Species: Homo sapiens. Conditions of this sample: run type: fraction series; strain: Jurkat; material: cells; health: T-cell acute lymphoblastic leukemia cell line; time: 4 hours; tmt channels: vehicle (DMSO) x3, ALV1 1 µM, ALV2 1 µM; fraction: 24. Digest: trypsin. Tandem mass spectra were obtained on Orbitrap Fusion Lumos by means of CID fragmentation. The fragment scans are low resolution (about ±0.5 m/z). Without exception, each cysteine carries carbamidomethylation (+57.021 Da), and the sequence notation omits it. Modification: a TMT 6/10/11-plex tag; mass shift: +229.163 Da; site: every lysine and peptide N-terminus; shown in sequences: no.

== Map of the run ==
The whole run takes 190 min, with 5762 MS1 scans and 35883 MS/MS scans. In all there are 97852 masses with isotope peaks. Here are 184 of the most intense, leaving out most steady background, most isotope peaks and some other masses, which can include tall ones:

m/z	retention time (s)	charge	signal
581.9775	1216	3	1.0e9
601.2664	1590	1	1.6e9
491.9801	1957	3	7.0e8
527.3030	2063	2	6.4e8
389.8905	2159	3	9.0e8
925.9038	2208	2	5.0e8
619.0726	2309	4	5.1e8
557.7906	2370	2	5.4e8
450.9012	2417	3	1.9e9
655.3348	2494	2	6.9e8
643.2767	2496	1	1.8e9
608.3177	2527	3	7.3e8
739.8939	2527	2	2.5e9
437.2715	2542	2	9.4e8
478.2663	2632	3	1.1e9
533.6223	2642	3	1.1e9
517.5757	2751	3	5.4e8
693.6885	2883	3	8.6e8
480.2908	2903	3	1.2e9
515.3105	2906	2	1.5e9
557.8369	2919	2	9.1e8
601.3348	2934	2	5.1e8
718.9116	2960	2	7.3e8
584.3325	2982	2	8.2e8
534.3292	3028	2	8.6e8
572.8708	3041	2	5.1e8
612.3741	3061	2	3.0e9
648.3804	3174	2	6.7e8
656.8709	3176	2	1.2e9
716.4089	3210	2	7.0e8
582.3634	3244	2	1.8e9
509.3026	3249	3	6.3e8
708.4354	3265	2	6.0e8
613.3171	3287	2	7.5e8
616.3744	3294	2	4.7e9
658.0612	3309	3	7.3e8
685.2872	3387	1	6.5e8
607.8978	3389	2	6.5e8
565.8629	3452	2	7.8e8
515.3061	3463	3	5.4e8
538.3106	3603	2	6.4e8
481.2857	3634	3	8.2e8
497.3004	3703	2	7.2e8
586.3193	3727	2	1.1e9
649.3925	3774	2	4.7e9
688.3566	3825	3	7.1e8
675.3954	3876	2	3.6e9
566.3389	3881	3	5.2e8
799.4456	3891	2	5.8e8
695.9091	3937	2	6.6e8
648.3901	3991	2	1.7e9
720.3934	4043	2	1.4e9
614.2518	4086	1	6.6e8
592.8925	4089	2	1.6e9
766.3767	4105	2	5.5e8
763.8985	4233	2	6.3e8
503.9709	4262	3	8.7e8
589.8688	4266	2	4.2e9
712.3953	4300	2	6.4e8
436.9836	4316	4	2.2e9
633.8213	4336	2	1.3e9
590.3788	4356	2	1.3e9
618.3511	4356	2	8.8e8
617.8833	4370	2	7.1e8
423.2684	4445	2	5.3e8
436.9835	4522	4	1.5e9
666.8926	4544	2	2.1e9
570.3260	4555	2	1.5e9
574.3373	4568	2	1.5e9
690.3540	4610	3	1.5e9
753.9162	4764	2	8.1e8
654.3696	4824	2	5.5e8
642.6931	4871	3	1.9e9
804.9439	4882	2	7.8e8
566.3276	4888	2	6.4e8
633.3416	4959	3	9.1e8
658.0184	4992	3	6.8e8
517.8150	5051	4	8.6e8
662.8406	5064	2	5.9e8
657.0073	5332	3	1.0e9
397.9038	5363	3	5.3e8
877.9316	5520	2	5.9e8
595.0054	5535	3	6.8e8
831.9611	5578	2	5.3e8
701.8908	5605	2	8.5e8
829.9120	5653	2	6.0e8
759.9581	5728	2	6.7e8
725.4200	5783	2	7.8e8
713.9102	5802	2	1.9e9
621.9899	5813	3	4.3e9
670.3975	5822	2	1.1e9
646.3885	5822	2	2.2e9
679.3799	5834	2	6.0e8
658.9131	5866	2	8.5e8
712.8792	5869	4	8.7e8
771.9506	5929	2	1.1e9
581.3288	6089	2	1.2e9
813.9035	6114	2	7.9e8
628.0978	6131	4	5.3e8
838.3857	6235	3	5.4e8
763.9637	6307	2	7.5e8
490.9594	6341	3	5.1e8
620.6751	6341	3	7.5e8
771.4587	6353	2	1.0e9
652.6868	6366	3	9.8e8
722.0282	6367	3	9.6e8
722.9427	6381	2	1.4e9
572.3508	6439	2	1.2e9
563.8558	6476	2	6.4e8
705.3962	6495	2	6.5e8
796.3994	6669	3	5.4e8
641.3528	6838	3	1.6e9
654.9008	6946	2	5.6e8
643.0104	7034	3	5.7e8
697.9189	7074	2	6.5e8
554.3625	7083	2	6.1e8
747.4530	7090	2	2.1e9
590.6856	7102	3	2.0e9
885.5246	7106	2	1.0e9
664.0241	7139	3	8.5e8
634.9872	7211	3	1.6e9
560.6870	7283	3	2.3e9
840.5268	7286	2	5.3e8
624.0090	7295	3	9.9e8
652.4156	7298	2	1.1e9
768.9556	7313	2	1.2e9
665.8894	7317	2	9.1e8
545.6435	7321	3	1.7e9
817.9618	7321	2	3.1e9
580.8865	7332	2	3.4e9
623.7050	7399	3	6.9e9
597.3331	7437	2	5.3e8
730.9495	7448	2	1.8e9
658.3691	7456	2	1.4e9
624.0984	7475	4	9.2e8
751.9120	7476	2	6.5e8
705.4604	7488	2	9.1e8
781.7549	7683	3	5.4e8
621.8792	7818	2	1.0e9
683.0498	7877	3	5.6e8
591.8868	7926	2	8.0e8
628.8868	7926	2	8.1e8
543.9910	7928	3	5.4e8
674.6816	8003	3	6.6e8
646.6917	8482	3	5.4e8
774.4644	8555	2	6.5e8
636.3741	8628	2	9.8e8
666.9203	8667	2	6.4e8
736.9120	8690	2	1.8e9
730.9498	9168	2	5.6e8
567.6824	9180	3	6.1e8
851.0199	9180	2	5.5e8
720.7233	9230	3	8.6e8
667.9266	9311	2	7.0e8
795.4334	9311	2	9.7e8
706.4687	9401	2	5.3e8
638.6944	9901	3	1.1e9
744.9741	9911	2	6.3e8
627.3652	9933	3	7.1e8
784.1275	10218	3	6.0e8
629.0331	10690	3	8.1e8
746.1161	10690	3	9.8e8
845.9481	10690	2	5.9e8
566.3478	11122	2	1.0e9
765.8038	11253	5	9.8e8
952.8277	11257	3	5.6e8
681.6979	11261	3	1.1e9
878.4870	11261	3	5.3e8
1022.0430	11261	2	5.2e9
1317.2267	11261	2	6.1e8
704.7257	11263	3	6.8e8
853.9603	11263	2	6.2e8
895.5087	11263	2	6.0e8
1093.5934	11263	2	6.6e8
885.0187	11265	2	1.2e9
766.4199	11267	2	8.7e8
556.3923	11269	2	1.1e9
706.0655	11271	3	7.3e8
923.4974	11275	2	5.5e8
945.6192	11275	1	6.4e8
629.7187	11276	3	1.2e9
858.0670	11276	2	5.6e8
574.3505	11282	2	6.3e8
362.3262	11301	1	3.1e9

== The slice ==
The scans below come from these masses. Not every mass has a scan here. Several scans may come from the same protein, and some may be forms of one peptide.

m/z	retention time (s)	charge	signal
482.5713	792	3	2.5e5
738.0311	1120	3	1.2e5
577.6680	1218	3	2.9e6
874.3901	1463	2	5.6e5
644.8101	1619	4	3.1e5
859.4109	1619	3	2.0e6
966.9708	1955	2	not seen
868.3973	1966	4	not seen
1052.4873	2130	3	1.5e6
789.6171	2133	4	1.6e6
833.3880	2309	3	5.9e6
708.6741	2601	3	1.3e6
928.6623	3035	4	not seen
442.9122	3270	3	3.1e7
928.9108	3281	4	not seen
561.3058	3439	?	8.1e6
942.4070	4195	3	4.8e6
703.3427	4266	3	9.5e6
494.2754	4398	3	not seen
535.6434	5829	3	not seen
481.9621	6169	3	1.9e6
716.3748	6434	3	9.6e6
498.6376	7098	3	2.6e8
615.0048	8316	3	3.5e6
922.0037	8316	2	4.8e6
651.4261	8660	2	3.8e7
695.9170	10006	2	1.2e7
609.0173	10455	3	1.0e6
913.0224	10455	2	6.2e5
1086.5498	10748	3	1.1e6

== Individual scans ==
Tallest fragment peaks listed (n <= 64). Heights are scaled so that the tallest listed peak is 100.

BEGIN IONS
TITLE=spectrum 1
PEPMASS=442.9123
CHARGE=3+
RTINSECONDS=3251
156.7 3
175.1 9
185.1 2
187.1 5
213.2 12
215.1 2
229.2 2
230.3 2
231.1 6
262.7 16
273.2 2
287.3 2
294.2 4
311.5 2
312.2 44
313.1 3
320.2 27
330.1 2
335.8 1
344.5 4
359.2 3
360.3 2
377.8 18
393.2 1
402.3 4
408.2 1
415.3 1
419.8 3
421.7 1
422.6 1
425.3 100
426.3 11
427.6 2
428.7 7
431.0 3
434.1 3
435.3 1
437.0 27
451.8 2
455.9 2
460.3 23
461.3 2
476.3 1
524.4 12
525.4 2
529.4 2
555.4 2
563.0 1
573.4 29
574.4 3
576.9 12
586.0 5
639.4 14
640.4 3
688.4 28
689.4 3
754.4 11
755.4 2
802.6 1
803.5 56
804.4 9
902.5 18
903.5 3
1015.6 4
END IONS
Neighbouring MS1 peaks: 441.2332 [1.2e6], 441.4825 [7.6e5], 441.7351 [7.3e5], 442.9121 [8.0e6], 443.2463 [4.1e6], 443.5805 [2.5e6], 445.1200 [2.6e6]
Likeliest peptide: ETLDDVLHR (99%)
Identified fragments: 425.3 [y(3)] | 803.5 [b(5)] | 312.2 [y(2)] | 573.4 [b(3)] | 688.4 [b(4)] | 320.2 [y(5) 2+] | 437.0 [precursor-H2O 3+] | 460.3 [b(2)] | 377.8 [y(6) 2+] | 902.5 [b(6)] | 262.7 [y(4) 2+] | 639.4 [y(5)] | 524.4 [y(4)] | 576.9 [b(8) 2+] | 213.2 [y(3) 2+] | 426.3 [y(3) M+1] | 754.4 [y(6)] | 175.1 [y(1)] | 804.4 [b(5) M+1] | 1015.6 [b(7)] | 402.3 [b(5) 2+] | 294.2 [y(2)-H2O] | 359.2 [b(1)] | 689.4 [b(4) M+1] | 156.7 [y(2) 2+] | 574.4 [b(3) M+1] | 903.5 [b(6) M+1] | 640.4 [y(5) M+1] | 451.8 [b(6) 2+] | 555.4 [b(3)-H2O] | 461.3 [b(2) M+1] | 755.4 [y(6) M+1] | 525.4 [y(4) M+1]

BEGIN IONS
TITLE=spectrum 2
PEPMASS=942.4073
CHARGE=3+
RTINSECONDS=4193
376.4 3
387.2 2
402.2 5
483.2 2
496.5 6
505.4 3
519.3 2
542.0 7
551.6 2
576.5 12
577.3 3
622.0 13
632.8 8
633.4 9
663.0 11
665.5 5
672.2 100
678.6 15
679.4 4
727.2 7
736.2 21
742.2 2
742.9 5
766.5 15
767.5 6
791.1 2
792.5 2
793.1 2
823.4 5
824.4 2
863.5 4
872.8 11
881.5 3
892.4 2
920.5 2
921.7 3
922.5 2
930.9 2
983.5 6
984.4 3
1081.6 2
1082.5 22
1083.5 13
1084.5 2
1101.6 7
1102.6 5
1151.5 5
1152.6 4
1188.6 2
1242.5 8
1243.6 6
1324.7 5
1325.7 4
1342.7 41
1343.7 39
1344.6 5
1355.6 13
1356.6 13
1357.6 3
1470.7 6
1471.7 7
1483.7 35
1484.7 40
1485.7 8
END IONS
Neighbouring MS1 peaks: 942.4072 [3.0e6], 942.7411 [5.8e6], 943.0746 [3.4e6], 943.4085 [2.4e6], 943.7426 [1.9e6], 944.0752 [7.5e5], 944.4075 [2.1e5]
Likeliest peptide: CECGSCVCIQPGSYGDTCEK (99%)
Identified fragments: 672.2 [y(10) 2+] | 1342.7 [y(10)] | 1484.7 [b(10) M+1] | 1343.7 [y(10) M+1] | 1483.7 [b(10)] | 1082.5 [b(7)] | 736.2 [y(11) 2+] | 766.5 [y(4)] | 678.6 [b(9) 2+] | 1356.6 [b(9) M+1] | 1355.6 [b(9)] | 622.0 [b(8) 2+] | 663.0 [y(10)-H2O 2+] | 872.8 [y(13) 2+] | 1242.5 [b(8)] | 1101.6 [y(7)] | 1243.6 [b(8) M+1] | 983.5 [b(6)] | 1470.7 [y(11)] | 767.5 [y(4) M+1] | 823.4 [b(5)] | 665.5 [y(3)] | 1102.6 [y(7) M+1] | 1324.7 [y(10)-H2O] | 376.4 [y(1)] | 984.4 [b(6) M+1] | 505.4 [y(2)] | 881.5 [y(5)] | 920.5 [y(6)-H2O] | 792.5 [y(12) 2+] | 519.3 [b(2)] | 791.1 [b(11) 2+] | 1188.6 [y(8)] | 824.4 [b(5) M+1]

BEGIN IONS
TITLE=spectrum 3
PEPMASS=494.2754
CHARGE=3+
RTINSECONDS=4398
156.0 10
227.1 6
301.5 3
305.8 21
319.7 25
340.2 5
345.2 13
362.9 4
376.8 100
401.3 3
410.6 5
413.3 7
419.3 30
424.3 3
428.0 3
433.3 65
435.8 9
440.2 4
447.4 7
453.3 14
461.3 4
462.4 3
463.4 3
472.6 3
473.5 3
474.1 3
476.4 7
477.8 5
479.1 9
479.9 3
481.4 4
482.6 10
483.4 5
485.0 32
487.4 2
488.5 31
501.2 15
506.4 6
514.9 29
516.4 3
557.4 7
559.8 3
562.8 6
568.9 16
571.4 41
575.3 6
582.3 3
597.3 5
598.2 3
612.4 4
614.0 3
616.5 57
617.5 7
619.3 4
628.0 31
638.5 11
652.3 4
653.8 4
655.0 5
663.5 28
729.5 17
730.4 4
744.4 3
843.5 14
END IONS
Likeliest peptide: DVGHNIYILAH (99%)
Identified fragments: 376.8 [b(5) 2+] | 433.3 [b(6) 2+] | 616.5 [y(5)] | 571.4 [b(8) 2+] | 488.5 [precursor-H2O 3+] | 628.0 [b(9) 2+] | 514.9 [b(7) 2+] | 663.5 [b(10) 2+] | 319.7 [b(4) 2+] | 729.5 [y(6)] | 568.9 [y(10) 2+] | 501.2 [b(3)] | 453.3 [y(4)] | 843.5 [y(7)] | 345.2 [b(1)] | 638.5 [b(4)] | 156.0 [y(1)] | 617.5 [y(5) M+1] | 340.2 [y(3)] | 730.4 [y(6) M+1]

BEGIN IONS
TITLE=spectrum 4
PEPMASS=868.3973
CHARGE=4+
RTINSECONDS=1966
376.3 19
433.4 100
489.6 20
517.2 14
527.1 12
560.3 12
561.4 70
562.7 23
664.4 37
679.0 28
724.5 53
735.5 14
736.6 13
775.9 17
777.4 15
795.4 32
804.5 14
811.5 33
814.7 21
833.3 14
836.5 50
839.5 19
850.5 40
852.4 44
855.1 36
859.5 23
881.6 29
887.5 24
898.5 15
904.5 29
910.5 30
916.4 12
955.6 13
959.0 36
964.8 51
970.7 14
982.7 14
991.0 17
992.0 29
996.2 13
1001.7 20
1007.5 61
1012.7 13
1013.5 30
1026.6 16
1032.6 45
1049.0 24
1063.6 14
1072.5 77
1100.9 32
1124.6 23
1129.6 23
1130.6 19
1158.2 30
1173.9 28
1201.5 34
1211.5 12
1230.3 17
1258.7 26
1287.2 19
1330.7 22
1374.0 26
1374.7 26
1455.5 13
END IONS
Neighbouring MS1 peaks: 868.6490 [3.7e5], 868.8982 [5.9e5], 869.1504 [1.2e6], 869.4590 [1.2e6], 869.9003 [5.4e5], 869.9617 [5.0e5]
Likeliest peptide: SGGNSYGSGGASYNPGSHGGYGGGSGGGSSYQGK (99%)
Identified fragments: 433.4 [y(2)] | 1072.5 [b(21) 2+] | 561.4 [y(3)] | 724.5 [y(4)] | 852.4 [b(7)] | 664.4 [y(13) 2+] | 1201.5 [b(25) 2+] | 811.5 [y(5)] | 1100.9 [b(22) 2+] | 795.4 [b(6)] | 1158.2 [b(24) 2+] | 992.0 [y(20) 2+] | 1173.9 [y(23) 2+] | 1258.7 [b(27) 2+] | 1374.0 [b(30) 2+] | 1049.0 [y(21) 2+] | 1124.6 [b(11)] | 1129.6 [b(23) 2+] | 1330.7 [b(29) 2+] | 1287.2 [b(28) 2+] | 376.3 [y(1)] | 1230.3 [b(26) 2+] | 991.0 [b(20) 2+] | 898.5 [y(6)] | 777.4 [b(6)-H2O] | 1063.6 [b(21)-H2O 2+] | 955.6 [y(7)] | 1455.5 [b(31) 2+] | 1211.5 [b(12)]

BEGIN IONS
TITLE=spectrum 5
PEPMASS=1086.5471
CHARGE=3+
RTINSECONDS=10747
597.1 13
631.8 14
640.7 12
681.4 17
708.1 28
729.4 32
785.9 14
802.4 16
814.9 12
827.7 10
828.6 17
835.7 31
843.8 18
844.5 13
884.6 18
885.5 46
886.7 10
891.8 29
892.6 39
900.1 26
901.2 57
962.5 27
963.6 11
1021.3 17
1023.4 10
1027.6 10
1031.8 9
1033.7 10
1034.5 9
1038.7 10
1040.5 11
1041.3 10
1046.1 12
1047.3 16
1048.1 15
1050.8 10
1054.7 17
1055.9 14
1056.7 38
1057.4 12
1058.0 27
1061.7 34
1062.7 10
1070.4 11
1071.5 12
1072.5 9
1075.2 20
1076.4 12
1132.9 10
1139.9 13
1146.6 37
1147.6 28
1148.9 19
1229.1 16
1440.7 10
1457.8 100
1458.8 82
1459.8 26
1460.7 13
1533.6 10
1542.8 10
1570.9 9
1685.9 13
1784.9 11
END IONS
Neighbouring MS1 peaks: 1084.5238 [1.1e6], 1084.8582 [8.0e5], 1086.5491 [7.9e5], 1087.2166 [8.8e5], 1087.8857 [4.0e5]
Likeliest peptide: SGPSEVTGSDASGPDPQLAVTMGFTGFGK as its M+2 isotope (15%) / M[Oxidation]VNGVTPSEELGEHPKDAASARDSER as its M+1 isotope (10%)
The fragments do not clearly separate these candidates.
Identified fragments for the leading candidate: 1457.8 [y(12)] | 885.5 [y(6)] | 1146.6 [b(10)] | 729.4 [y(12) 2+ or b(14) 2+] | 835.7 [b(16) 2+] | 1147.6 [b(10) M+1]

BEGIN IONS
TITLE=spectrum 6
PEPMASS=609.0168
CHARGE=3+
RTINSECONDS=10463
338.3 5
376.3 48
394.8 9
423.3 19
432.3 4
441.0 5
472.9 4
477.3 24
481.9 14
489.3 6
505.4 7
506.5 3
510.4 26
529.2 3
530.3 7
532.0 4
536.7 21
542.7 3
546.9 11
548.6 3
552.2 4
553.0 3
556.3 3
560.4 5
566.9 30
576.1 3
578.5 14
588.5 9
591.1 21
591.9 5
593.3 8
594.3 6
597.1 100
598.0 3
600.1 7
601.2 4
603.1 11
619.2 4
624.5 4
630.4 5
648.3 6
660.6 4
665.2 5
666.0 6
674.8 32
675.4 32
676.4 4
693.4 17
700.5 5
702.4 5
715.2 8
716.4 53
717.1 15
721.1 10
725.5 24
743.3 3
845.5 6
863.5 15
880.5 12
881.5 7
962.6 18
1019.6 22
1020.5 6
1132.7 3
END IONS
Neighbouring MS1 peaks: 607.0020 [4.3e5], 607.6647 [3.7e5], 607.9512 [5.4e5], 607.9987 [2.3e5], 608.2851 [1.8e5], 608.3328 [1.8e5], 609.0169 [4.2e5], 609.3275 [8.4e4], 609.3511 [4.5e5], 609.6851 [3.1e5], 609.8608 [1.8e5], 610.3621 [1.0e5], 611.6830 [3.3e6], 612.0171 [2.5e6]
Likeliest peptide: ELLDYVGLDTTK (99%)
Identified fragments: 716.4 [b(11)-H2O 2+] | 376.3 [y(1)] | 674.8 [b(10) 2+] | 566.9 [b(8) 2+] | 510.4 [b(7) 2+] | 477.3 [y(2)] | 1019.6 [b(7)] | 962.6 [y(7) or b(6)] | 693.4 [y(4)] | 863.5 [b(5) or y(6)] | 481.9 [y(7) 2+ or b(6) 2+] | 578.5 [y(3)] | 603.1 [precursor-H2O 3+] | 1020.5 [b(7) M+1] | 700.5 [b(4)] | 560.4 [y(3)-H2O] | 624.5 [b(9) 2+] | 1132.7 [b(8)]

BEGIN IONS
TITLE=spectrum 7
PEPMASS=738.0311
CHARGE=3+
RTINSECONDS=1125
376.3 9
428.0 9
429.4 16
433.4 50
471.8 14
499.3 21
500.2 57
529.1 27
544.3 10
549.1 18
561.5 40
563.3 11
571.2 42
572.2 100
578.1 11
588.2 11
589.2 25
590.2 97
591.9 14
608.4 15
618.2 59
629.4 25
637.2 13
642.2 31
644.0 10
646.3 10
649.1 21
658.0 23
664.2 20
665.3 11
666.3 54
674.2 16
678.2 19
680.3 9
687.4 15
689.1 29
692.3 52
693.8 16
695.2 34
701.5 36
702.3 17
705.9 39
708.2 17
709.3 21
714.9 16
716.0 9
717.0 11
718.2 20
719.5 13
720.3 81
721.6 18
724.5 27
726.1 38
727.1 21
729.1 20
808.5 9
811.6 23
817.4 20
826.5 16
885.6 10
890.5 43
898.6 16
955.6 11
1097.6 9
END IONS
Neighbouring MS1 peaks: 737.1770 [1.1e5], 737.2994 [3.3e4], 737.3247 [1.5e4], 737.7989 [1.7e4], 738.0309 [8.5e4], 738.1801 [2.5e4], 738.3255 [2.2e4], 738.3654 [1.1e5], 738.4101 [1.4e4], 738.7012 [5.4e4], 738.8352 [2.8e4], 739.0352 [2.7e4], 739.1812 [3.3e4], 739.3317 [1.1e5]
Compared with scan 4, the neutral mass is about 1258.49 Da lighter. Shared peaks include that scan's y(1), y(2), y(3), y(4), y(5), y(6) and y(7). Shifted by that mass, divided by the ion's charge: scan 4's b(22) 2+ to 471.8 (b(8) 2+ here), b(24) 2+ to 529.1 (b(10) 2+ here), b(25) 2+ to 572.2 (b(11) 2+ here), b(28) 2+ to 658.0 (b(14) 2+ here), b(29) 2+ to 701.5 (b(15) 2+ here).
Likeliest peptide: PGSHGGYGGGSGGGSSYQGK (99%)
Identified fragments: 572.2 [b(11) 2+] | 433.4 [y(2)] | 890.5 [b(18) 2+] | 561.5 [y(3)] | 701.5 [b(15) 2+] | 529.1 [b(10) 2+] | 724.5 [y(4)] | 629.4 [b(13) 2+ or y(19) 3+] | 811.6 [y(5)] | 658.0 [b(14) 2+] | 898.6 [y(6)] | 826.5 [b(17) 2+] | 608.4 [b(4)] | 471.8 [b(8) 2+] | 955.6 [y(7)] | 885.6 [b(7)] | 376.3 [y(1)]

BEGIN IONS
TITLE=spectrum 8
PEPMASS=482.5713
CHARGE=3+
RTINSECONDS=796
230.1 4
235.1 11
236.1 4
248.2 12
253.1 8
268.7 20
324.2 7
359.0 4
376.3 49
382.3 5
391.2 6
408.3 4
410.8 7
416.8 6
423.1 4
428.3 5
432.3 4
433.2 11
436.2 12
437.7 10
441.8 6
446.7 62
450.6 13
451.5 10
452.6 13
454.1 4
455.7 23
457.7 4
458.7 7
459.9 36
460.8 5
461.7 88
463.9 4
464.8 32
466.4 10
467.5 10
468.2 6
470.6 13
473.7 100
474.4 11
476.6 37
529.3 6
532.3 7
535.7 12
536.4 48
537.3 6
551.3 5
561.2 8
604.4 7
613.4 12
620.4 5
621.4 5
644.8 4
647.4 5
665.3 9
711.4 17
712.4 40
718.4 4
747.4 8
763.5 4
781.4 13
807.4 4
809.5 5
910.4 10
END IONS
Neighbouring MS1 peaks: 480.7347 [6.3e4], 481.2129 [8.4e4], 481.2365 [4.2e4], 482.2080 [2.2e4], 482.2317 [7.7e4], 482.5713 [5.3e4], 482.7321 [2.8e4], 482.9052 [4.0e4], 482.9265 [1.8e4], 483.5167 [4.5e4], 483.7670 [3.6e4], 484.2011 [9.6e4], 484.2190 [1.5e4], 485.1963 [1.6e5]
Likeliest peptide: GYSEDECK (98%)
Identified fragments: 376.3 [y(1)] | 536.4 [y(2)] | 476.6 [precursor-H2O 3+] | 455.7 [b(6) 2+ or y(5) 2+] | 268.7 [y(2) 2+] | 781.4 [b(5)] | 535.7 [b(7) 2+] | 910.4 [b(6)] | 665.3 [y(3)] | 647.4 [y(3)-H2O] | 432.3 [b(2)-H2O]

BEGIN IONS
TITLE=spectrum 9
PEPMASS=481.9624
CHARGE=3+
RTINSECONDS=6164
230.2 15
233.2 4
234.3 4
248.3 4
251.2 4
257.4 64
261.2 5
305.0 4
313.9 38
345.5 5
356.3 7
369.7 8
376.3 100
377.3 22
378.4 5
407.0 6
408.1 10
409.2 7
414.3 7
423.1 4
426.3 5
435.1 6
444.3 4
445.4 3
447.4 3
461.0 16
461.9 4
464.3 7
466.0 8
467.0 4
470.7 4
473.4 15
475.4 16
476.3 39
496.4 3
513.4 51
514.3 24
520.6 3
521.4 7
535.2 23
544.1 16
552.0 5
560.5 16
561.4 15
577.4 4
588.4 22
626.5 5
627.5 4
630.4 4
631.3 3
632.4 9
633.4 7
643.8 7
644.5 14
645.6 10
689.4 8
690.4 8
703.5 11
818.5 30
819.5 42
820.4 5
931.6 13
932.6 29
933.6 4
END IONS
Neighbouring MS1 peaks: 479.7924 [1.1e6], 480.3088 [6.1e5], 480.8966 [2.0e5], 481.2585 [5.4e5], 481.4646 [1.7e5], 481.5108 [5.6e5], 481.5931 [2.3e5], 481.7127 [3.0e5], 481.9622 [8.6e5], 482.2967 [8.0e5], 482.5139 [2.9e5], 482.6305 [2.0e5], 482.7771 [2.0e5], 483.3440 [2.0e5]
Likeliest peptide: LAAFGQ[Deamidated]LHK (95%)
Identified fragments: 376.3 [y(1)] | 257.4 [y(2) 2+] | 513.4 [y(2)] | 476.3 [precursor-H2O 3+] | 313.9 [y(3) 2+] | 818.5 [b(6)] | 535.2 [b(8) 2+] | 377.3 [y(1) M+1] | 931.6 [b(7)] | 632.4 [b(4)] | 689.4 [b(5)] | 414.3 [b(2)] | 407.0 [y(5) 2+] | 626.5 [y(3)] | 496.4 [y(2)-NH3]

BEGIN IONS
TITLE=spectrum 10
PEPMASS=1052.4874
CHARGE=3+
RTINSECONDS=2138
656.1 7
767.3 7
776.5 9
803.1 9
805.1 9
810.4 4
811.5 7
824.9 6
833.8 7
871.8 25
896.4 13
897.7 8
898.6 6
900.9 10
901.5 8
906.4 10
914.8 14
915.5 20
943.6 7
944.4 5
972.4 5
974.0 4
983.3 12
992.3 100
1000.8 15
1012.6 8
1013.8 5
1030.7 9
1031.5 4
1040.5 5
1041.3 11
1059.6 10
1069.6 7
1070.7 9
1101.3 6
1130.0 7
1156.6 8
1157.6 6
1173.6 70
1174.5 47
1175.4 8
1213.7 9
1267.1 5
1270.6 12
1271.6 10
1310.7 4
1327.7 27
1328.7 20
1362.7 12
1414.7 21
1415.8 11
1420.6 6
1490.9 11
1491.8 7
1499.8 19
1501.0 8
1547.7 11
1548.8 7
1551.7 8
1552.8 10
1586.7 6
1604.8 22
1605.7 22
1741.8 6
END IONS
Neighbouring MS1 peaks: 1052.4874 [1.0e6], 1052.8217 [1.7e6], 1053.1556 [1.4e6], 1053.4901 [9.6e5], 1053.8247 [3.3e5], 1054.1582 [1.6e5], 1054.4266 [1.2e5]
Against scan 4, the neutral mass is about 315.12 Da lighter. Recurring here: that scan's y(5) and y(20) 2+. Moved by the same mass, divided by the ion's charge: scan 4's b(12) to 896.4 (b(8) here), b(24) 2+ to 1000.8 (b(20) 2+ here), b(27) 2+ to 1101.3 (b(23) 2+ here).
Likeliest peptide: SYGSGGASYNPGSHGGYGGGSGGGSSYQGK (99%)
Identified fragments: 992.3 [y(20) 2+] | 1173.6 [b(10)] | 1174.5 [b(10) M+1] | 1327.7 [y(13) or b(12)] | 871.8 [y(17) 2+] | 1605.7 [y(16) M+1] | 1604.8 [y(16)] | 1414.7 [b(13)] | 1000.8 [b(20) 2+] | 914.8 [y(18) 2+ or b(17) 2+] | 896.4 [b(8)] | 1270.6 [y(12) or b(11)] | 1490.9 [y(14)] | 1415.8 [b(13) M+1] | 1547.7 [y(15)] | 1059.6 [b(9)] | 805.1 [b(15) 2+] | 776.5 [b(14) 2+] | 803.1 [y(16) 2+] | 1213.7 [y(11)] | 1156.6 [y(10)] | 1551.7 [b(14)] | 1012.6 [y(8)] | 1491.8 [y(14) M+1] | 811.5 [y(5)] | 1069.6 [y(9)] | 1548.8 [y(15) M+1] | 1586.7 [y(16)-H2O] | 1101.3 [b(23) 2+] | 1157.6 [y(10) M+1] | 1741.8 [y(17)] | 1013.8 [y(8) M+1]

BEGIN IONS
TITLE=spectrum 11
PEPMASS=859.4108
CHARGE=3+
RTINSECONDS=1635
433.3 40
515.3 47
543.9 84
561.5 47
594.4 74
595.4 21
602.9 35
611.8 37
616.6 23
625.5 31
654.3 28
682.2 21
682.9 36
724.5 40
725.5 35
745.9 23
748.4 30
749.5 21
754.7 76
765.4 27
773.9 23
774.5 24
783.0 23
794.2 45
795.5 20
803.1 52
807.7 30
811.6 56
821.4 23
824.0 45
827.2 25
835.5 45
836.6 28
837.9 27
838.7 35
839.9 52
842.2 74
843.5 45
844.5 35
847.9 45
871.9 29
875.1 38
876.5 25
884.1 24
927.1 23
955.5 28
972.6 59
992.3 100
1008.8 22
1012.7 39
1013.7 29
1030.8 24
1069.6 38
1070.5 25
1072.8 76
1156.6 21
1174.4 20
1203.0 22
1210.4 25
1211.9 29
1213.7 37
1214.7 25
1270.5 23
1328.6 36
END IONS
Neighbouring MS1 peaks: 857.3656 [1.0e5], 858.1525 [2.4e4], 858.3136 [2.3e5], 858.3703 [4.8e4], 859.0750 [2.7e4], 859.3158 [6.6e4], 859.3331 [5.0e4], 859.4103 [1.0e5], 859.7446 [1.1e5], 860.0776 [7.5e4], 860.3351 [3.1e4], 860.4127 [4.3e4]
Relative to scan 7, the neutral mass is about 364.14 Da heavier. The peaks in common include that scan's y(2), y(3) and y(4). Shifted by that mass, divided by the ion's charge: that scan's b(4) to 972.6 (b(7) here), b(8) 2+ to 654.3 (b(11) 2+ here), b(14) 2+ to 839.9 (b(17) 2+ here), b(17) 2+ to 1008.8 (b(20) 2+ here), b(18) 2+ to 1072.8 (b(21) 2+ here).
Likeliest peptide: SYNPGSHGGYGGGSGGGSSYQGK (99%)
Identified fragments: 992.3 [y(20) 2+] | 543.9 [b(9) 2+] | 1072.8 [b(21) 2+] | 594.4 [b(3)] | 972.6 [b(7)] | 811.6 [b(16) 2+ or y(5)] | 839.9 [b(17) 2+] | 803.1 [y(16) 2+] | 561.5 [y(3)] | 515.3 [b(8) 2+] | 835.5 [b(6)] | 724.5 [y(4)] | 433.3 [y(2)] | 1012.7 [y(8)] | 1069.6 [y(9)] | 1213.7 [y(11)] | 625.5 [b(10) 2+] | 748.4 [b(5)] | 871.9 [y(17) 2+] | 1013.7 [y(8) M+1] | 654.3 [b(11) 2+] | 836.6 [b(6) M+1] | 955.5 [y(7) or b(7)-NH3] | 1070.5 [y(9) M+1] | 1214.7 [y(11) M+1] | 927.1 [b(19) 2+] | 783.0 [b(15) 2+] | 1008.8 [b(20) 2+] | 595.4 [b(3) M+1] | 1156.6 [y(10)]

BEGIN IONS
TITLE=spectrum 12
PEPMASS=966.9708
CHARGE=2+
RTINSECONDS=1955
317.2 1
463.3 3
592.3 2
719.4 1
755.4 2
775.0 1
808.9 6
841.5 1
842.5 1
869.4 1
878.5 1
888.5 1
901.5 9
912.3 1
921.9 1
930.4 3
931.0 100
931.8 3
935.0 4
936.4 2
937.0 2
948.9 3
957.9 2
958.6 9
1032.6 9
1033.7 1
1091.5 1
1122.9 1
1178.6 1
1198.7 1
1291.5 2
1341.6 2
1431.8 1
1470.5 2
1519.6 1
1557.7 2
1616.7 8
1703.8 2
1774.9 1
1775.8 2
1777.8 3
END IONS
Likeliest peptide: SPGGGGGSDYNYESK (99%)
Identified fragments: 1032.6 [y(6)] | 901.5 [b(9)] | 1616.7 [y(14)] | 808.9 [y(14) 2+] | 463.3 [y(2)] | 957.9 [precursor-H2O 2+] | 1470.5 [b(13)] | 592.3 [y(3)] | 1341.6 [b(12)] | 755.4 [y(4)] | 1557.7 [b(14)] | 1033.7 [y(6) M+1] | 1178.6 [b(11)] | 317.2 [b(1)]

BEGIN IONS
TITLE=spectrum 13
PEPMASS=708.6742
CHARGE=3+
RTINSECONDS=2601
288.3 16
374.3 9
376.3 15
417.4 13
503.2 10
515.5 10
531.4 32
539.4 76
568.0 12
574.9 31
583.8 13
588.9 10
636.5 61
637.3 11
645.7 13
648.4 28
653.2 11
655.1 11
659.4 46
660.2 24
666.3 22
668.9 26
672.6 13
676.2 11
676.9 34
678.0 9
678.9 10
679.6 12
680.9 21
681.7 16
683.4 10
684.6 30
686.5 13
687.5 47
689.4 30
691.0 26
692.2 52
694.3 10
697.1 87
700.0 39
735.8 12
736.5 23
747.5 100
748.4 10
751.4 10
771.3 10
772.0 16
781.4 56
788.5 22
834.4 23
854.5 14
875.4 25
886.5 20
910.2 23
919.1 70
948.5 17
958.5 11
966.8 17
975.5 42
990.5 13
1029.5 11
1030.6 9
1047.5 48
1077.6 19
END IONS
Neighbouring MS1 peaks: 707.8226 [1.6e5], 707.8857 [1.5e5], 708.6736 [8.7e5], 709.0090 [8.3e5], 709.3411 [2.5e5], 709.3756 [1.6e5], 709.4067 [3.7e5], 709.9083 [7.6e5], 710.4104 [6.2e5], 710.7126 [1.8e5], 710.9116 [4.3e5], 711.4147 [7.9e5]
Likeliest peptide: AM[Oxidation]SLVSNEGDSEQNEIR (99%)
Identified fragments: 747.5 [b(5)] | 539.4 [b(8) 2+] | 919.1 [b(15) 2+] | 1047.5 [y(9)] | 659.4 [y(5)] | 975.5 [b(16) 2+] | 531.4 [y(4)] | 689.4 [y(12) 2+] | 648.4 [b(4)] | 668.9 [b(11) 2+] | 875.4 [y(7)] | 660.2 [y(5) M+1] | 834.4 [b(6)] | 788.5 [y(6) or b(13)-H2O 2+] | 1077.6 [b(8)] | 948.5 [b(7)] | 288.3 [y(2)] | 854.5 [b(14) 2+] | 645.7 [y(11) 2+] | 417.4 [y(3)] | 990.5 [y(8)] | 568.0 [b(9) 2+] | 588.9 [y(10) 2+] | 748.4 [b(5) M+1]

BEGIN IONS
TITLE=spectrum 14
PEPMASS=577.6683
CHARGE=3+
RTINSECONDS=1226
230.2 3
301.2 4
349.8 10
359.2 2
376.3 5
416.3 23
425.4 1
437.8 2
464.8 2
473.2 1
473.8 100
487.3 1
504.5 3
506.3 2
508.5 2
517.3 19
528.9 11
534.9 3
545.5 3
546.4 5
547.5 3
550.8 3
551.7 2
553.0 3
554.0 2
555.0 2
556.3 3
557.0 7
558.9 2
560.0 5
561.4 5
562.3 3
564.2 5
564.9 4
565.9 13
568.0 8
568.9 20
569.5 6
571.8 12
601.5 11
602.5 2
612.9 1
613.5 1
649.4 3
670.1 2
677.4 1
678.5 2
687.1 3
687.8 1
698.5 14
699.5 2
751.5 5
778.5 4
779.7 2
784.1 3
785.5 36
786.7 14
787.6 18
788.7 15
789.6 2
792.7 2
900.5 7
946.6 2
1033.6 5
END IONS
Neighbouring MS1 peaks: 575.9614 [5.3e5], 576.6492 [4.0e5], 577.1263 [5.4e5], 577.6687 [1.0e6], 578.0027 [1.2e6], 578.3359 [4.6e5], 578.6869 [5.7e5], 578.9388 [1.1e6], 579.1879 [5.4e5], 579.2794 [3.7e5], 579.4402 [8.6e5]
Likeliest peptide: EKDDSPPQK (99%)
Identified fragments: 473.8 [b(4) 2+] | 785.5 [y(5)] | 416.3 [b(3) 2+] | 517.3 [b(5) 2+] | 698.5 [y(4)] | 565.9 [b(6) 2+] | 571.8 [precursor-H2O 3+] | 601.5 [y(3)] | 349.8 [y(4) 2+] | 900.5 [y(6)] | 1033.6 [b(5)] | 376.3 [y(1)] | 301.2 [y(3) 2+] | 687.1 [y(8) 2+] | 504.5 [y(2)] | 946.6 [b(4)] | 699.5 [y(4) M+1] | 602.5 [y(3) M+1]

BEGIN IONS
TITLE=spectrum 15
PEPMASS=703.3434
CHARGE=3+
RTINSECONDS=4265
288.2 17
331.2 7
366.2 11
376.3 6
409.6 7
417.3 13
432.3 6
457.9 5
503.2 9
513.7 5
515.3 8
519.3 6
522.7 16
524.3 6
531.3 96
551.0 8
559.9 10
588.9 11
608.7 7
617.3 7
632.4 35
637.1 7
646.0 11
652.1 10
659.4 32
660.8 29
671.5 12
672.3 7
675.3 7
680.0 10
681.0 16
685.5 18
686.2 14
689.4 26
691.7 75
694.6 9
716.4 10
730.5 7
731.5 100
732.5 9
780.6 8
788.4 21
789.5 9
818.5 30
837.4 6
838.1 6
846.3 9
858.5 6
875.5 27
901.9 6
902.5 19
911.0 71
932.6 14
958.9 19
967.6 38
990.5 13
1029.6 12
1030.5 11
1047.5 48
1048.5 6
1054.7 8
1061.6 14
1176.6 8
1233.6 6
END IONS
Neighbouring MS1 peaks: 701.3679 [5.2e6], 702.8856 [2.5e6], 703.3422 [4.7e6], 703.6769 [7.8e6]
Against scan 13, the neutral mass is about 15.99 Da lighter. Shared peaks include scan 13's y(4), y(5), y(7), y(8), y(9), y(10) 2+, y(11) 2+ and y(12) 2+. Moved by the same mass: scan 13's b(4) to 632.4, b(5) to 731.5, b(6) to 818.5, b(7) to 932.6, b(8) to 1061.6.
Likeliest peptide: AMSLVSNEGDSEQNEIR (99%)
Identified fragments: 731.5 [b(5)] | 531.3 [y(4)] | 911.0 [b(15) 2+] | 1047.5 [y(9)] | 967.6 [b(16) 2+] | 632.4 [b(4)] | 659.4 [y(5)] | 818.5 [b(6)] | 660.8 [b(11) 2+] | 875.5 [y(7)] | 689.4 [y(12) 2+] | 788.4 [y(6)] | 288.2 [y(2)] | 932.6 [b(7)] | 1061.6 [b(8)] | 417.3 [y(3)] | 990.5 [y(8)] | 646.0 [y(11) 2+] | 366.2 [b(5) 2+] | 588.9 [y(10) 2+] | 652.1 [b(11)-H2O 2+] | 559.9 [b(9) 2+] | 716.4 [b(12)-H2O 2+] | 732.5 [b(5) M+1] | 1176.6 [y(10)] | 551.0 [b(9)-H2O 2+] | 515.3 [y(9)-H2O 2+] | 780.6 [b(13)-H2O 2+] | 617.3 [b(10) 2+] | 1048.5 [y(9) M+1] | 1233.6 [b(10)] | 858.5 [y(7)-NH3] | 524.3 [y(9) 2+] | 901.9 [b(15)-H2O 2+] | 519.3 [b(3)] | 432.3 [b(2)] | 837.4 [b(14)-H2O 2+]

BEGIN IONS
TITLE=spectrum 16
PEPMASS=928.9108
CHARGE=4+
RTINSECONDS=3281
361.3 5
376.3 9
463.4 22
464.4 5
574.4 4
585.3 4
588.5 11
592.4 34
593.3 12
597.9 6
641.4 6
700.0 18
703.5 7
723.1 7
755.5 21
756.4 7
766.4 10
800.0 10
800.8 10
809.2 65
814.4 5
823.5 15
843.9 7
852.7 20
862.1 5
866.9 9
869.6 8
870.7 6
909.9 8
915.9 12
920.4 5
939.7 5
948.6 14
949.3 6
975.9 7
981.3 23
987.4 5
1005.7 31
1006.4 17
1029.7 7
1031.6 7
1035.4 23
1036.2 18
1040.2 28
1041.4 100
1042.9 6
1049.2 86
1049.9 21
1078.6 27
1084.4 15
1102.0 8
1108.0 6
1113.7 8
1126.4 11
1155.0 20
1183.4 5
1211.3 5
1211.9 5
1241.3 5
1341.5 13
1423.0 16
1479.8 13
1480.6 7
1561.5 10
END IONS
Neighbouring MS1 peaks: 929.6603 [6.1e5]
Compared with scan 12, the neutral mass is about 1779.69 Da heavier. Recurring here: that scan's y(2), y(3), y(4) and y(14) 2+.
Likeliest peptide: GYN[Deamidated]HGQGSYSYSNSYNSPGGGGGSDYNYESK (60%) / GYNHGQ[Deamidated]GSYSYSNSYNSPGGGGGSDYNYESK (30%)
Too few site-determining ions to place the modification firmly.
Identified fragments for the leading candidate: 1049.2 [b(17) 2+] | 809.2 [y(14) 2+] | 592.4 [y(3)] | 1005.7 [b(16) 2+] | 1040.2 [b(17)-H2O 2+] | 463.4 [y(2)] | 755.5 [y(4)] | 852.7 [y(15) 2+] | 1423.0 [b(26) 2+] | 823.5 [b(13) 2+] | 948.6 [b(15) 2+] | 1341.5 [y(23) 2+ or b(25) 2+] | 1479.8 [b(27) 2+] | 593.3 [y(3) M+1] | 1126.4 [b(19) 2+ or y(20)-H2O 2+] | 766.4 [b(12) 2+] | 1561.5 [b(28) 2+] | 376.3 [y(1)] | 866.9 [b(14) 2+] | 909.9 [y(16) 2+] | 869.6 [y(5)] | 1031.6 [b(8)] | 703.5 [y(11) 2+] | 756.4 [y(4) M+1] | 641.4 [b(10) 2+] | 870.7 [y(5) M+1] | 597.9 [b(9) 2+] | 464.4 [y(2) M+1]

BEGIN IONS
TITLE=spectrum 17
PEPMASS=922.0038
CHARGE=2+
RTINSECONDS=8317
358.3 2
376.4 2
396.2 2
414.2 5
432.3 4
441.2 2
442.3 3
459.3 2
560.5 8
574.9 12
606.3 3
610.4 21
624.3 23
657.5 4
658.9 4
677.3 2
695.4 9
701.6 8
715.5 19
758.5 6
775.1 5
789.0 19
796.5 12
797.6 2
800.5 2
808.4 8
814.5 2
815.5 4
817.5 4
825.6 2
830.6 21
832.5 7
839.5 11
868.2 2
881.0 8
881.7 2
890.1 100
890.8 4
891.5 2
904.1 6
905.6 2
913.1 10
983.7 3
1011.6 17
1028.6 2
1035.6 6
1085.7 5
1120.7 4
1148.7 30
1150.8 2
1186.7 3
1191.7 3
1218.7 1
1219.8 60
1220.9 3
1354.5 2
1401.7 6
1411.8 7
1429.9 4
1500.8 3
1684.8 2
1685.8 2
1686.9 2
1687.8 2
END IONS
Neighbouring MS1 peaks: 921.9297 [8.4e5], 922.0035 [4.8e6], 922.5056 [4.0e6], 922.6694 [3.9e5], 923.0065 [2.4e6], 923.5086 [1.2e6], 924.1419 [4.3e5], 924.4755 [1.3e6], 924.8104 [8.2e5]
Likeliest peptide: LVSQTGPVHAPIFTM[Oxidation] (99%)
Identified fragments: 1219.8 [b(10)] | 1148.7 [b(9)] | 624.3 [y(5)] | 830.6 [b(14)-H2O 2+] | 610.4 [b(10) 2+] | 789.0 [b(13) 2+] | 715.5 [b(12) 2+] | 1011.6 [b(8)] | 574.9 [b(9) 2+] | 839.5 [b(14) 2+] | 913.1 [precursor-H2O 2+] | 695.4 [y(6)] | 701.6 [y(13) 2+] | 1411.8 [b(12)-H2O] | 832.5 [y(7)] | 758.5 [b(5)] | 1401.7 [y(13)] | 1085.7 [y(10)] | 414.2 [y(3)] | 815.5 [b(6)] | 1429.9 [b(12)] | 658.9 [b(11) 2+] | 1120.7 [a(9)] | 657.5 [b(4)] | 606.3 [y(5)-H2O] | 442.3 [b(2)] | 1500.8 [y(14)] | 1191.7 [a(10)] | 1186.7 [y(11)] | 983.7 [a(8)] | 1220.9 [b(10) M+1] | 1028.6 [y(9)] | 814.5 [y(7)-H2O]

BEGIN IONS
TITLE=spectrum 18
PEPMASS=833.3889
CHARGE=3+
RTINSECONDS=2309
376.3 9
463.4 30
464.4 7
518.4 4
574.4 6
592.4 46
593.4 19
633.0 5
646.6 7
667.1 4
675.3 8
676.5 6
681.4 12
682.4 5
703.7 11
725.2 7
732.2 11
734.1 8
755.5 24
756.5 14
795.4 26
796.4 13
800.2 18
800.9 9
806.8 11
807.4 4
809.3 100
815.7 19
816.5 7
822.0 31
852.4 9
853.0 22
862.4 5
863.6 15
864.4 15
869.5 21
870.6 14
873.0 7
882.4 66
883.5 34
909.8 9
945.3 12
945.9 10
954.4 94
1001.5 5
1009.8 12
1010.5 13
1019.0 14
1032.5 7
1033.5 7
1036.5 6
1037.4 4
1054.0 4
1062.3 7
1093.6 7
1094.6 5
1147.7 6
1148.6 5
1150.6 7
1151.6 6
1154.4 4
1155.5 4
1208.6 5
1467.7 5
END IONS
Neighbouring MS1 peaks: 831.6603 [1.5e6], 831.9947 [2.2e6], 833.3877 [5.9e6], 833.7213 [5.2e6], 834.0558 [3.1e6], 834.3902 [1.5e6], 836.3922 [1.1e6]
Compared with scan 12, the neutral mass is about 565.22 Da heavier. Recurring here: that scan's y(2), y(3), y(4), y(6) and y(14) 2+. Shifted by that mass: that scan's b(1) to 882.4 (b(6) here).
Likeliest peptide: SNSYNSPGGGGGSDYNYESK (99%)
Identified fragments: 809.3 [y(14) 2+] | 954.4 [b(17) 2+] | 882.4 [b(6)] | 592.4 [y(3)] | 883.5 [b(6) M+1] | 463.4 [y(2)] | 795.4 [b(5)] | 755.5 [y(4)] | 869.5 [y(5)] | 815.7 [b(15) 2+] | 593.4 [y(3) M+1] | 863.6 [b(16)-H2O 2+] | 870.6 [y(5) M+1] | 756.5 [y(4) M+1] | 796.4 [b(5) M+1] | 945.3 [b(17)-H2O 2+] | 681.4 [b(4)] | 703.7 [y(11) 2+] | 732.2 [y(12) 2+] | 376.3 [y(1)] | 852.4 [y(15) 2+] | 909.8 [y(16) 2+] | 734.1 [b(14) 2+] | 1032.5 [y(6)] | 1093.6 [b(9)] | 1150.6 [b(10)] | 646.6 [y(9) 2+] | 464.4 [y(2) M+1] | 1147.7 [y(7)] | 1036.5 [b(8)] | 1151.6 [b(10) M+1] | 682.4 [b(4) M+1] | 1148.6 [y(7) M+1] | 1094.6 [b(9) M+1] | 633.0 [b(12) 2+] | 518.4 [b(3)] | 1037.4 [b(8) M+1]

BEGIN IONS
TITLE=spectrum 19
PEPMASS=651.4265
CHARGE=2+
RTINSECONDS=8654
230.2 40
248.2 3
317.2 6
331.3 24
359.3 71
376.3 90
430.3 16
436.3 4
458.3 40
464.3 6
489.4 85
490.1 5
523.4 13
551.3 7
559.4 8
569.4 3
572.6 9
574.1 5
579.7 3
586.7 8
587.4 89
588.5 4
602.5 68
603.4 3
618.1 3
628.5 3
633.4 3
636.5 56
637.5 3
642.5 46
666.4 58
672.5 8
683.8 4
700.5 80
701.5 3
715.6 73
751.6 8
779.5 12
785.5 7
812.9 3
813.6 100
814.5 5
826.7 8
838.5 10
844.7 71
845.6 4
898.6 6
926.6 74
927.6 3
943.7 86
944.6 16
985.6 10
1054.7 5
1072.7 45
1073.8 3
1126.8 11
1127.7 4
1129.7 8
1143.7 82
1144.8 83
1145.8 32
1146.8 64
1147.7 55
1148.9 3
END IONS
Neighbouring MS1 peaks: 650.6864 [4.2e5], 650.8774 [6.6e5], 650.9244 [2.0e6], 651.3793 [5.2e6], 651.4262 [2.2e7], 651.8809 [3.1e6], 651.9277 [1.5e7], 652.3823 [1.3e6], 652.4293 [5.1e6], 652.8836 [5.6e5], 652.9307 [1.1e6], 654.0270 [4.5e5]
Likeliest peptide: EVELLLK (99%)
Identified fragments: 813.6 [b(5)] | 376.3 [y(1)] | 587.4 [b(3)] | 943.7 [y(6)] | 489.4 [y(2)] | 700.5 [b(4)] | 926.6 [b(6)] | 715.6 [y(4)] | 844.7 [y(5)] | 359.3 [b(1)] | 602.5 [y(3)] | 642.5 [precursor-H2O 2+] | 458.3 [b(2)] | 331.3 [a(1)] | 430.3 [a(2)] | 944.6 [y(6) M+1] | 559.4 [a(3)] | 826.7 [y(5)-H2O] | 672.5 [a(4)] | 785.5 [a(5)] | 814.5 [b(5) M+1] | 845.6 [y(5) M+1] | 588.5 [b(3) M+1] | 569.4 [b(3)-H2O] | 603.4 [y(3) M+1] | 701.5 [b(4) M+1] | 927.6 [b(6) M+1]

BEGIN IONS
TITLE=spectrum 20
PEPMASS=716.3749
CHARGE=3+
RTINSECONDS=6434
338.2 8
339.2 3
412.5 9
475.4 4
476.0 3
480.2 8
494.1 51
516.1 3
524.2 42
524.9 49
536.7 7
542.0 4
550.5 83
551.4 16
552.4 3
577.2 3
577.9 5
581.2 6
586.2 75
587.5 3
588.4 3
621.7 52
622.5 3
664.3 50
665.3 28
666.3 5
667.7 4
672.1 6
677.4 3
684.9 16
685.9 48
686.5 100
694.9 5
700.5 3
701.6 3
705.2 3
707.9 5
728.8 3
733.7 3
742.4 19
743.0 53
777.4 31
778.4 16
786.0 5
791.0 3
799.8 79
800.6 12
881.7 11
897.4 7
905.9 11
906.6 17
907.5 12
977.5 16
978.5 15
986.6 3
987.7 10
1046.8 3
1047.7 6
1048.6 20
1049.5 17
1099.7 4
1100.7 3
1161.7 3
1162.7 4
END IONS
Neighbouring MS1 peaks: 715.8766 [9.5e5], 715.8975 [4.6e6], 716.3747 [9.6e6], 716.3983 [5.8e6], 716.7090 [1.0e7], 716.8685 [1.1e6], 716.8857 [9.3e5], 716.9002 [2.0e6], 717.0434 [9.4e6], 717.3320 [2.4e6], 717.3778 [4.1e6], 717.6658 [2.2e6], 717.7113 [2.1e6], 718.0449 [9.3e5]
Likeliest peptide: HLATGNYLAAELNPDYR (99%)
Identified fragments: 550.5 [b(8) 2+] | 799.8 [b(13) 2+] | 586.2 [b(9) 2+] | 621.7 [b(10) 2+] | 494.1 [b(7) 2+] | 664.3 [y(5)] | 524.9 [y(9) 2+] | 685.9 [b(11) 2+] | 777.4 [y(6)] | 665.3 [y(5) M+1] | 1048.6 [y(9)] | 742.4 [b(12) 2+] | 906.6 [y(7)] | 977.5 [y(8)] | 778.4 [y(6) M+1] | 907.5 [y(7) M+1] | 905.9 [b(15) 2+] | 412.5 [b(6) 2+] | 338.2 [y(2)] | 581.2 [y(10) 2+] | 1099.7 [b(8)] | 986.6 [b(7)] | 1100.7 [b(8) M+1] | 1161.7 [y(10)]

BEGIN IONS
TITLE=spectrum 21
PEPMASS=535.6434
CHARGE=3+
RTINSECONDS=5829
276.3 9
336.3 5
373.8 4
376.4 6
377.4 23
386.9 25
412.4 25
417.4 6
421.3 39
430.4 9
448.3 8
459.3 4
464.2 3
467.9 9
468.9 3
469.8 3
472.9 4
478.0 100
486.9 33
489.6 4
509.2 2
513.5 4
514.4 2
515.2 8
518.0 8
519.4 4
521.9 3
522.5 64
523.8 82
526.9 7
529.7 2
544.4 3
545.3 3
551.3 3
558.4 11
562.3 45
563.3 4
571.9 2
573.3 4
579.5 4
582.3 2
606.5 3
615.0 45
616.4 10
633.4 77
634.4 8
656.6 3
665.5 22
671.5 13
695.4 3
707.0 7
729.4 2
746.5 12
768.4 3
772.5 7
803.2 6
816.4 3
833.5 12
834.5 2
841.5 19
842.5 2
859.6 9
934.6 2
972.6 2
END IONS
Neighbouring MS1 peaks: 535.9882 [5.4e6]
Likeliest peptide: SLQITSIANATTR (99%)
Identified fragments: 478.0 [b(7)-H2O 2+] | 633.4 [y(6)] | 522.5 [b(8) 2+] | 615.0 [b(10) 2+] | 562.3 [y(5)] | 421.3 [b(6)-H2O 2+] | 486.9 [b(7) 2+] | 412.4 [b(2)-H2O] | 377.4 [y(3)] | 665.5 [b(11) 2+] | 841.5 [b(6)-H2O] | 671.5 [b(4)] | 833.5 [y(8)] | 746.5 [y(7)] | 558.4 [b(3)] | 616.4 [y(6)-NH3] | 430.4 [b(2) or b(6) 2+] | 859.6 [b(6)] | 467.9 [y(9) 2+] | 276.3 [y(2)] | 448.3 [y(4)] | 634.4 [y(6) M+1] | 772.5 [b(5)] | 417.4 [y(8) 2+] | 373.8 [y(7) 2+] | 563.3 [y(5) M+1] | 545.3 [y(5)-NH3] | 816.4 [y(8)-NH3] | 544.4 [y(5)-H2O] | 934.6 [y(9)] | 729.4 [y(7)-NH3] | 972.6 [b(7)] | 834.5 [y(8) M+1]

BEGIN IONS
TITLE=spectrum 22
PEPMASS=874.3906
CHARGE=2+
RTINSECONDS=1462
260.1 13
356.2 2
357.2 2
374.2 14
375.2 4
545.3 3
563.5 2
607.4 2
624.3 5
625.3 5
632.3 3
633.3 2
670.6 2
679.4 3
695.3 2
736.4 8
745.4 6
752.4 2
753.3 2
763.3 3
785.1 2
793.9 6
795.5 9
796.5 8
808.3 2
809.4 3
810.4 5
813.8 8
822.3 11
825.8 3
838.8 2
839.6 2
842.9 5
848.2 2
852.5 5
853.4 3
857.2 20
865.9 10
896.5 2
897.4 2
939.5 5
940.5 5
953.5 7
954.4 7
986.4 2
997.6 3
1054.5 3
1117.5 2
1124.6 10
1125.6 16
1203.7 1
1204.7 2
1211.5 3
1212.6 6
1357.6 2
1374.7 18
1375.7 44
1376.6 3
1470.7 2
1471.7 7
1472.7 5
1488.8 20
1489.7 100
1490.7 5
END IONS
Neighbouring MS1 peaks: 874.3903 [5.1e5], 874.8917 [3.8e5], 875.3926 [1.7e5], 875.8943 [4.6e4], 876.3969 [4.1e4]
Compared with scan 4, the neutral mass is about 1722.79 Da lighter. The peaks in common include scan 4's b(6), b(7), b(11) and b(12).
Likeliest peptide: SGGNSYGSGGASYNPGS (99%)
Identified fragments: 1488.8 [b(14)] | 1374.7 [b(13)] | 374.2 [y(4)] | 260.1 [y(3)] | 1124.6 [b(11)] | 795.5 [b(6)] | 953.5 [y(11)] | 1471.7 [b(14)-NH3] | 1472.7 [b(14)-NH3 M+1] | 624.3 [y(6)] | 852.5 [b(7)] | 939.5 [b(8)] | 375.2 [y(4) M+1] | 809.4 [y(9)] | 632.3 [b(5)] | 853.4 [b(7) M+1] | 1211.5 [b(12)] | 545.3 [b(4)] | 357.2 [y(4)-NH3] | 607.4 [y(6)-NH3] | 752.4 [y(8)] | 896.5 [y(10)] | 695.3 [y(7)] | 1470.7 [b(14)-H2O]

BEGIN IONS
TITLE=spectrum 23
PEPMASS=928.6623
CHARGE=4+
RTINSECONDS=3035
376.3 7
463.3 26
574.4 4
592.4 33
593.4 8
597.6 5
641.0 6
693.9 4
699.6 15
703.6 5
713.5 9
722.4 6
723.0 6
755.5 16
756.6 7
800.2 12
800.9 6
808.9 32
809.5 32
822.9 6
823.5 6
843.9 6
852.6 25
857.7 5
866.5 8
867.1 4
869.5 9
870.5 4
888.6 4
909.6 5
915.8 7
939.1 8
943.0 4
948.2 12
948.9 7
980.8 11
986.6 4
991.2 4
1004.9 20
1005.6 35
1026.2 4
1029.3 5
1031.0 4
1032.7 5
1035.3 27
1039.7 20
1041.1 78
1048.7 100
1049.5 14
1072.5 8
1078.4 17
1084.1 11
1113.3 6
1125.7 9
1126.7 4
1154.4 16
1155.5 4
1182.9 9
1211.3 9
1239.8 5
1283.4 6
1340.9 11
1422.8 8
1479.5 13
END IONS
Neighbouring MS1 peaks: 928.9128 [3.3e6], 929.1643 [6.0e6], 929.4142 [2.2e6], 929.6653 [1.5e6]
Compared with scan 18, this peptide measures about 1213.48 Da heavier. Shared peaks include scan 18's y(3), y(4), y(5), y(6), y(11) 2+, y(14) 2+, y(15) 2+ and y(16) 2+. Moved by the same mass, divided by the ion's charge: that scan's b(12) 2+ to 1239.8 (b(23) 2+ here), b(14) 2+ to 1340.9 (b(25) 2+ here).
Likeliest peptide: GYNHGQGSYSYSNSYNSPGGGGGSDYNYESK (99%)
Identified fragments: 1048.7 [b(17) 2+] | 592.4 [y(3)] | 808.9 [y(14) 2+] | 463.3 [y(2)] | 852.6 [y(15) 2+] | 1004.9 [b(16) 2+] | 1039.7 [b(17)-H2O 2+] | 1154.4 [b(20) 2+] | 755.5 [y(4)] | 1479.5 [b(27) 2+] | 948.2 [b(15) 2+] | 1340.9 [b(25) 2+] | 1182.9 [b(21) 2+] | 869.5 [y(5)] | 713.5 [b(11)-H2O 2+] | 1125.7 [b(19) 2+] | 1211.3 [b(22) 2+] | 866.5 [b(14) 2+] | 593.4 [y(3) M+1] | 756.6 [y(4) M+1] | 376.3 [y(1)] | 822.9 [b(13) 2+] | 722.4 [b(11) 2+] | 1283.4 [b(24) 2+] | 641.0 [b(10) 2+] | 909.6 [y(16) 2+] | 1032.7 [y(6)] | 1239.8 [b(23) 2+] | 703.6 [y(11) 2+] | 597.6 [b(9) 2+] | 991.2 [y(17) 2+] | 870.5 [y(5) M+1]

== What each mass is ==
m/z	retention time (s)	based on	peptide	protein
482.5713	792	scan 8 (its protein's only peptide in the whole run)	GYSEDECK	GNAI3 (rests on one peptide)
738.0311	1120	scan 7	PGSHGGYGGGSGGGSSYQGK	ILF3
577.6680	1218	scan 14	EKDDSPPQK	CARMIL2
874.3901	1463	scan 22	SGGNSYGSGGASYNPGS	ILF3
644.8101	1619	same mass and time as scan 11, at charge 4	SYNPGSHGGYGGGSGGGSSYQGK	ILF3
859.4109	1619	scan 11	SYNPGSHGGYGGGSGGGSSYQGK	ILF3
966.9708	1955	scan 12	SPGGGGGSDYNYESK	ILF3
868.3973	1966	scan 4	SGGNSYGSGGASYNPGSHGGYGGGSGGGSSYQGK	ILF3
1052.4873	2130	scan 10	SYGSGGASYNPGSHGGYGGGSGGGSSYQGK	ILF3
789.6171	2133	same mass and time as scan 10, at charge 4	SYGSGGASYNPGSHGGYGGGSGGGSSYQGK	ILF3
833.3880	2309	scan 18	SNSYNSPGGGGGSDYNYESK	ILF3
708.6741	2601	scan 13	AM[Oxidation]SLVSNEGDSEQNEIR	ITPR2
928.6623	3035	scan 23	GYNHGQGSYSYSNSYNSPGGGGGSDYNYESK	ILF3
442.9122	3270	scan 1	ETLDDVLHR	CARMIL2
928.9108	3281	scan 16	GYN[Deamidated]HGQGSYSYSNSYNSPGGGGGSDYNYESK (site uncertain)	ILF3
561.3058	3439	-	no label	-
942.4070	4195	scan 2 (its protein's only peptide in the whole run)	CECGSCVCIQPGSYGDTCEK	ITGB3 (rests on one peptide)
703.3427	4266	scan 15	AMSLVSNEGDSEQNEIR	ITPR2
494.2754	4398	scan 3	DVGHNIYILAH	ITPR2
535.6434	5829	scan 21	SLQITSIANATTR	HADH
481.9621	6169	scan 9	LAAFGQ[Deamidated]LHK	ILF3
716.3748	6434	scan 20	HLATGNYLAAELNPDYR	ITPR2
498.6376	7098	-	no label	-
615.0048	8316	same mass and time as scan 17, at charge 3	LVSQTGPVHAPIFTM[Oxidation]	ILF3
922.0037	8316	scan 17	LVSQTGPVHAPIFTM[Oxidation]	ILF3
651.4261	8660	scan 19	EVELLLK	CARMIL2
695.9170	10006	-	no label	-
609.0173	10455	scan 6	ELLDYVGLDTTK	HADH
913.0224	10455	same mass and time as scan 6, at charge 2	ELLDYVGLDTTK	HADH
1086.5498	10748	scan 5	SGPSEVTGSDASGPDPQLAVTMGFTGFGK as its M+2 isotope (only a guess)	WDR70, if the peptide is right

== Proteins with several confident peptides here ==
- Scans 1, 14 and 19: 3 peptides of Capping protein, Arp2/3 and myosin-I linker protein 2 (CARMIL2, Q6F5E8). These scans cover residues 24-30, 564-572 and 938-946 of its 1435 residues.
- Scans 3, 13, 15 and 20: 3 peptides of Inositol 1,4,5-trisphosphate-gated calcium channel ITPR2 (ITPR2, Q14571). These scans cover residues 307-323, 2103-2113 and 2631-2647 of its 2701 residues.
- Scans 4, 7, 9, 10, 11, 12, 16, 17, 18, 22 and 23: 10 peptides of Interleukin enhancer-binding factor 3 (ILF3, Q12906). These scans cover residues 324-332, 420-434, 776-806 and 816-849 of its 894 residues.
- Scans 6 and 21: 2 peptides of Hydroxyacyl-coenzyme A dehydrogenase, mitochondrial (HADH, Q16836). These scans cover residues 150-162 and 260-271 of its 314 residues.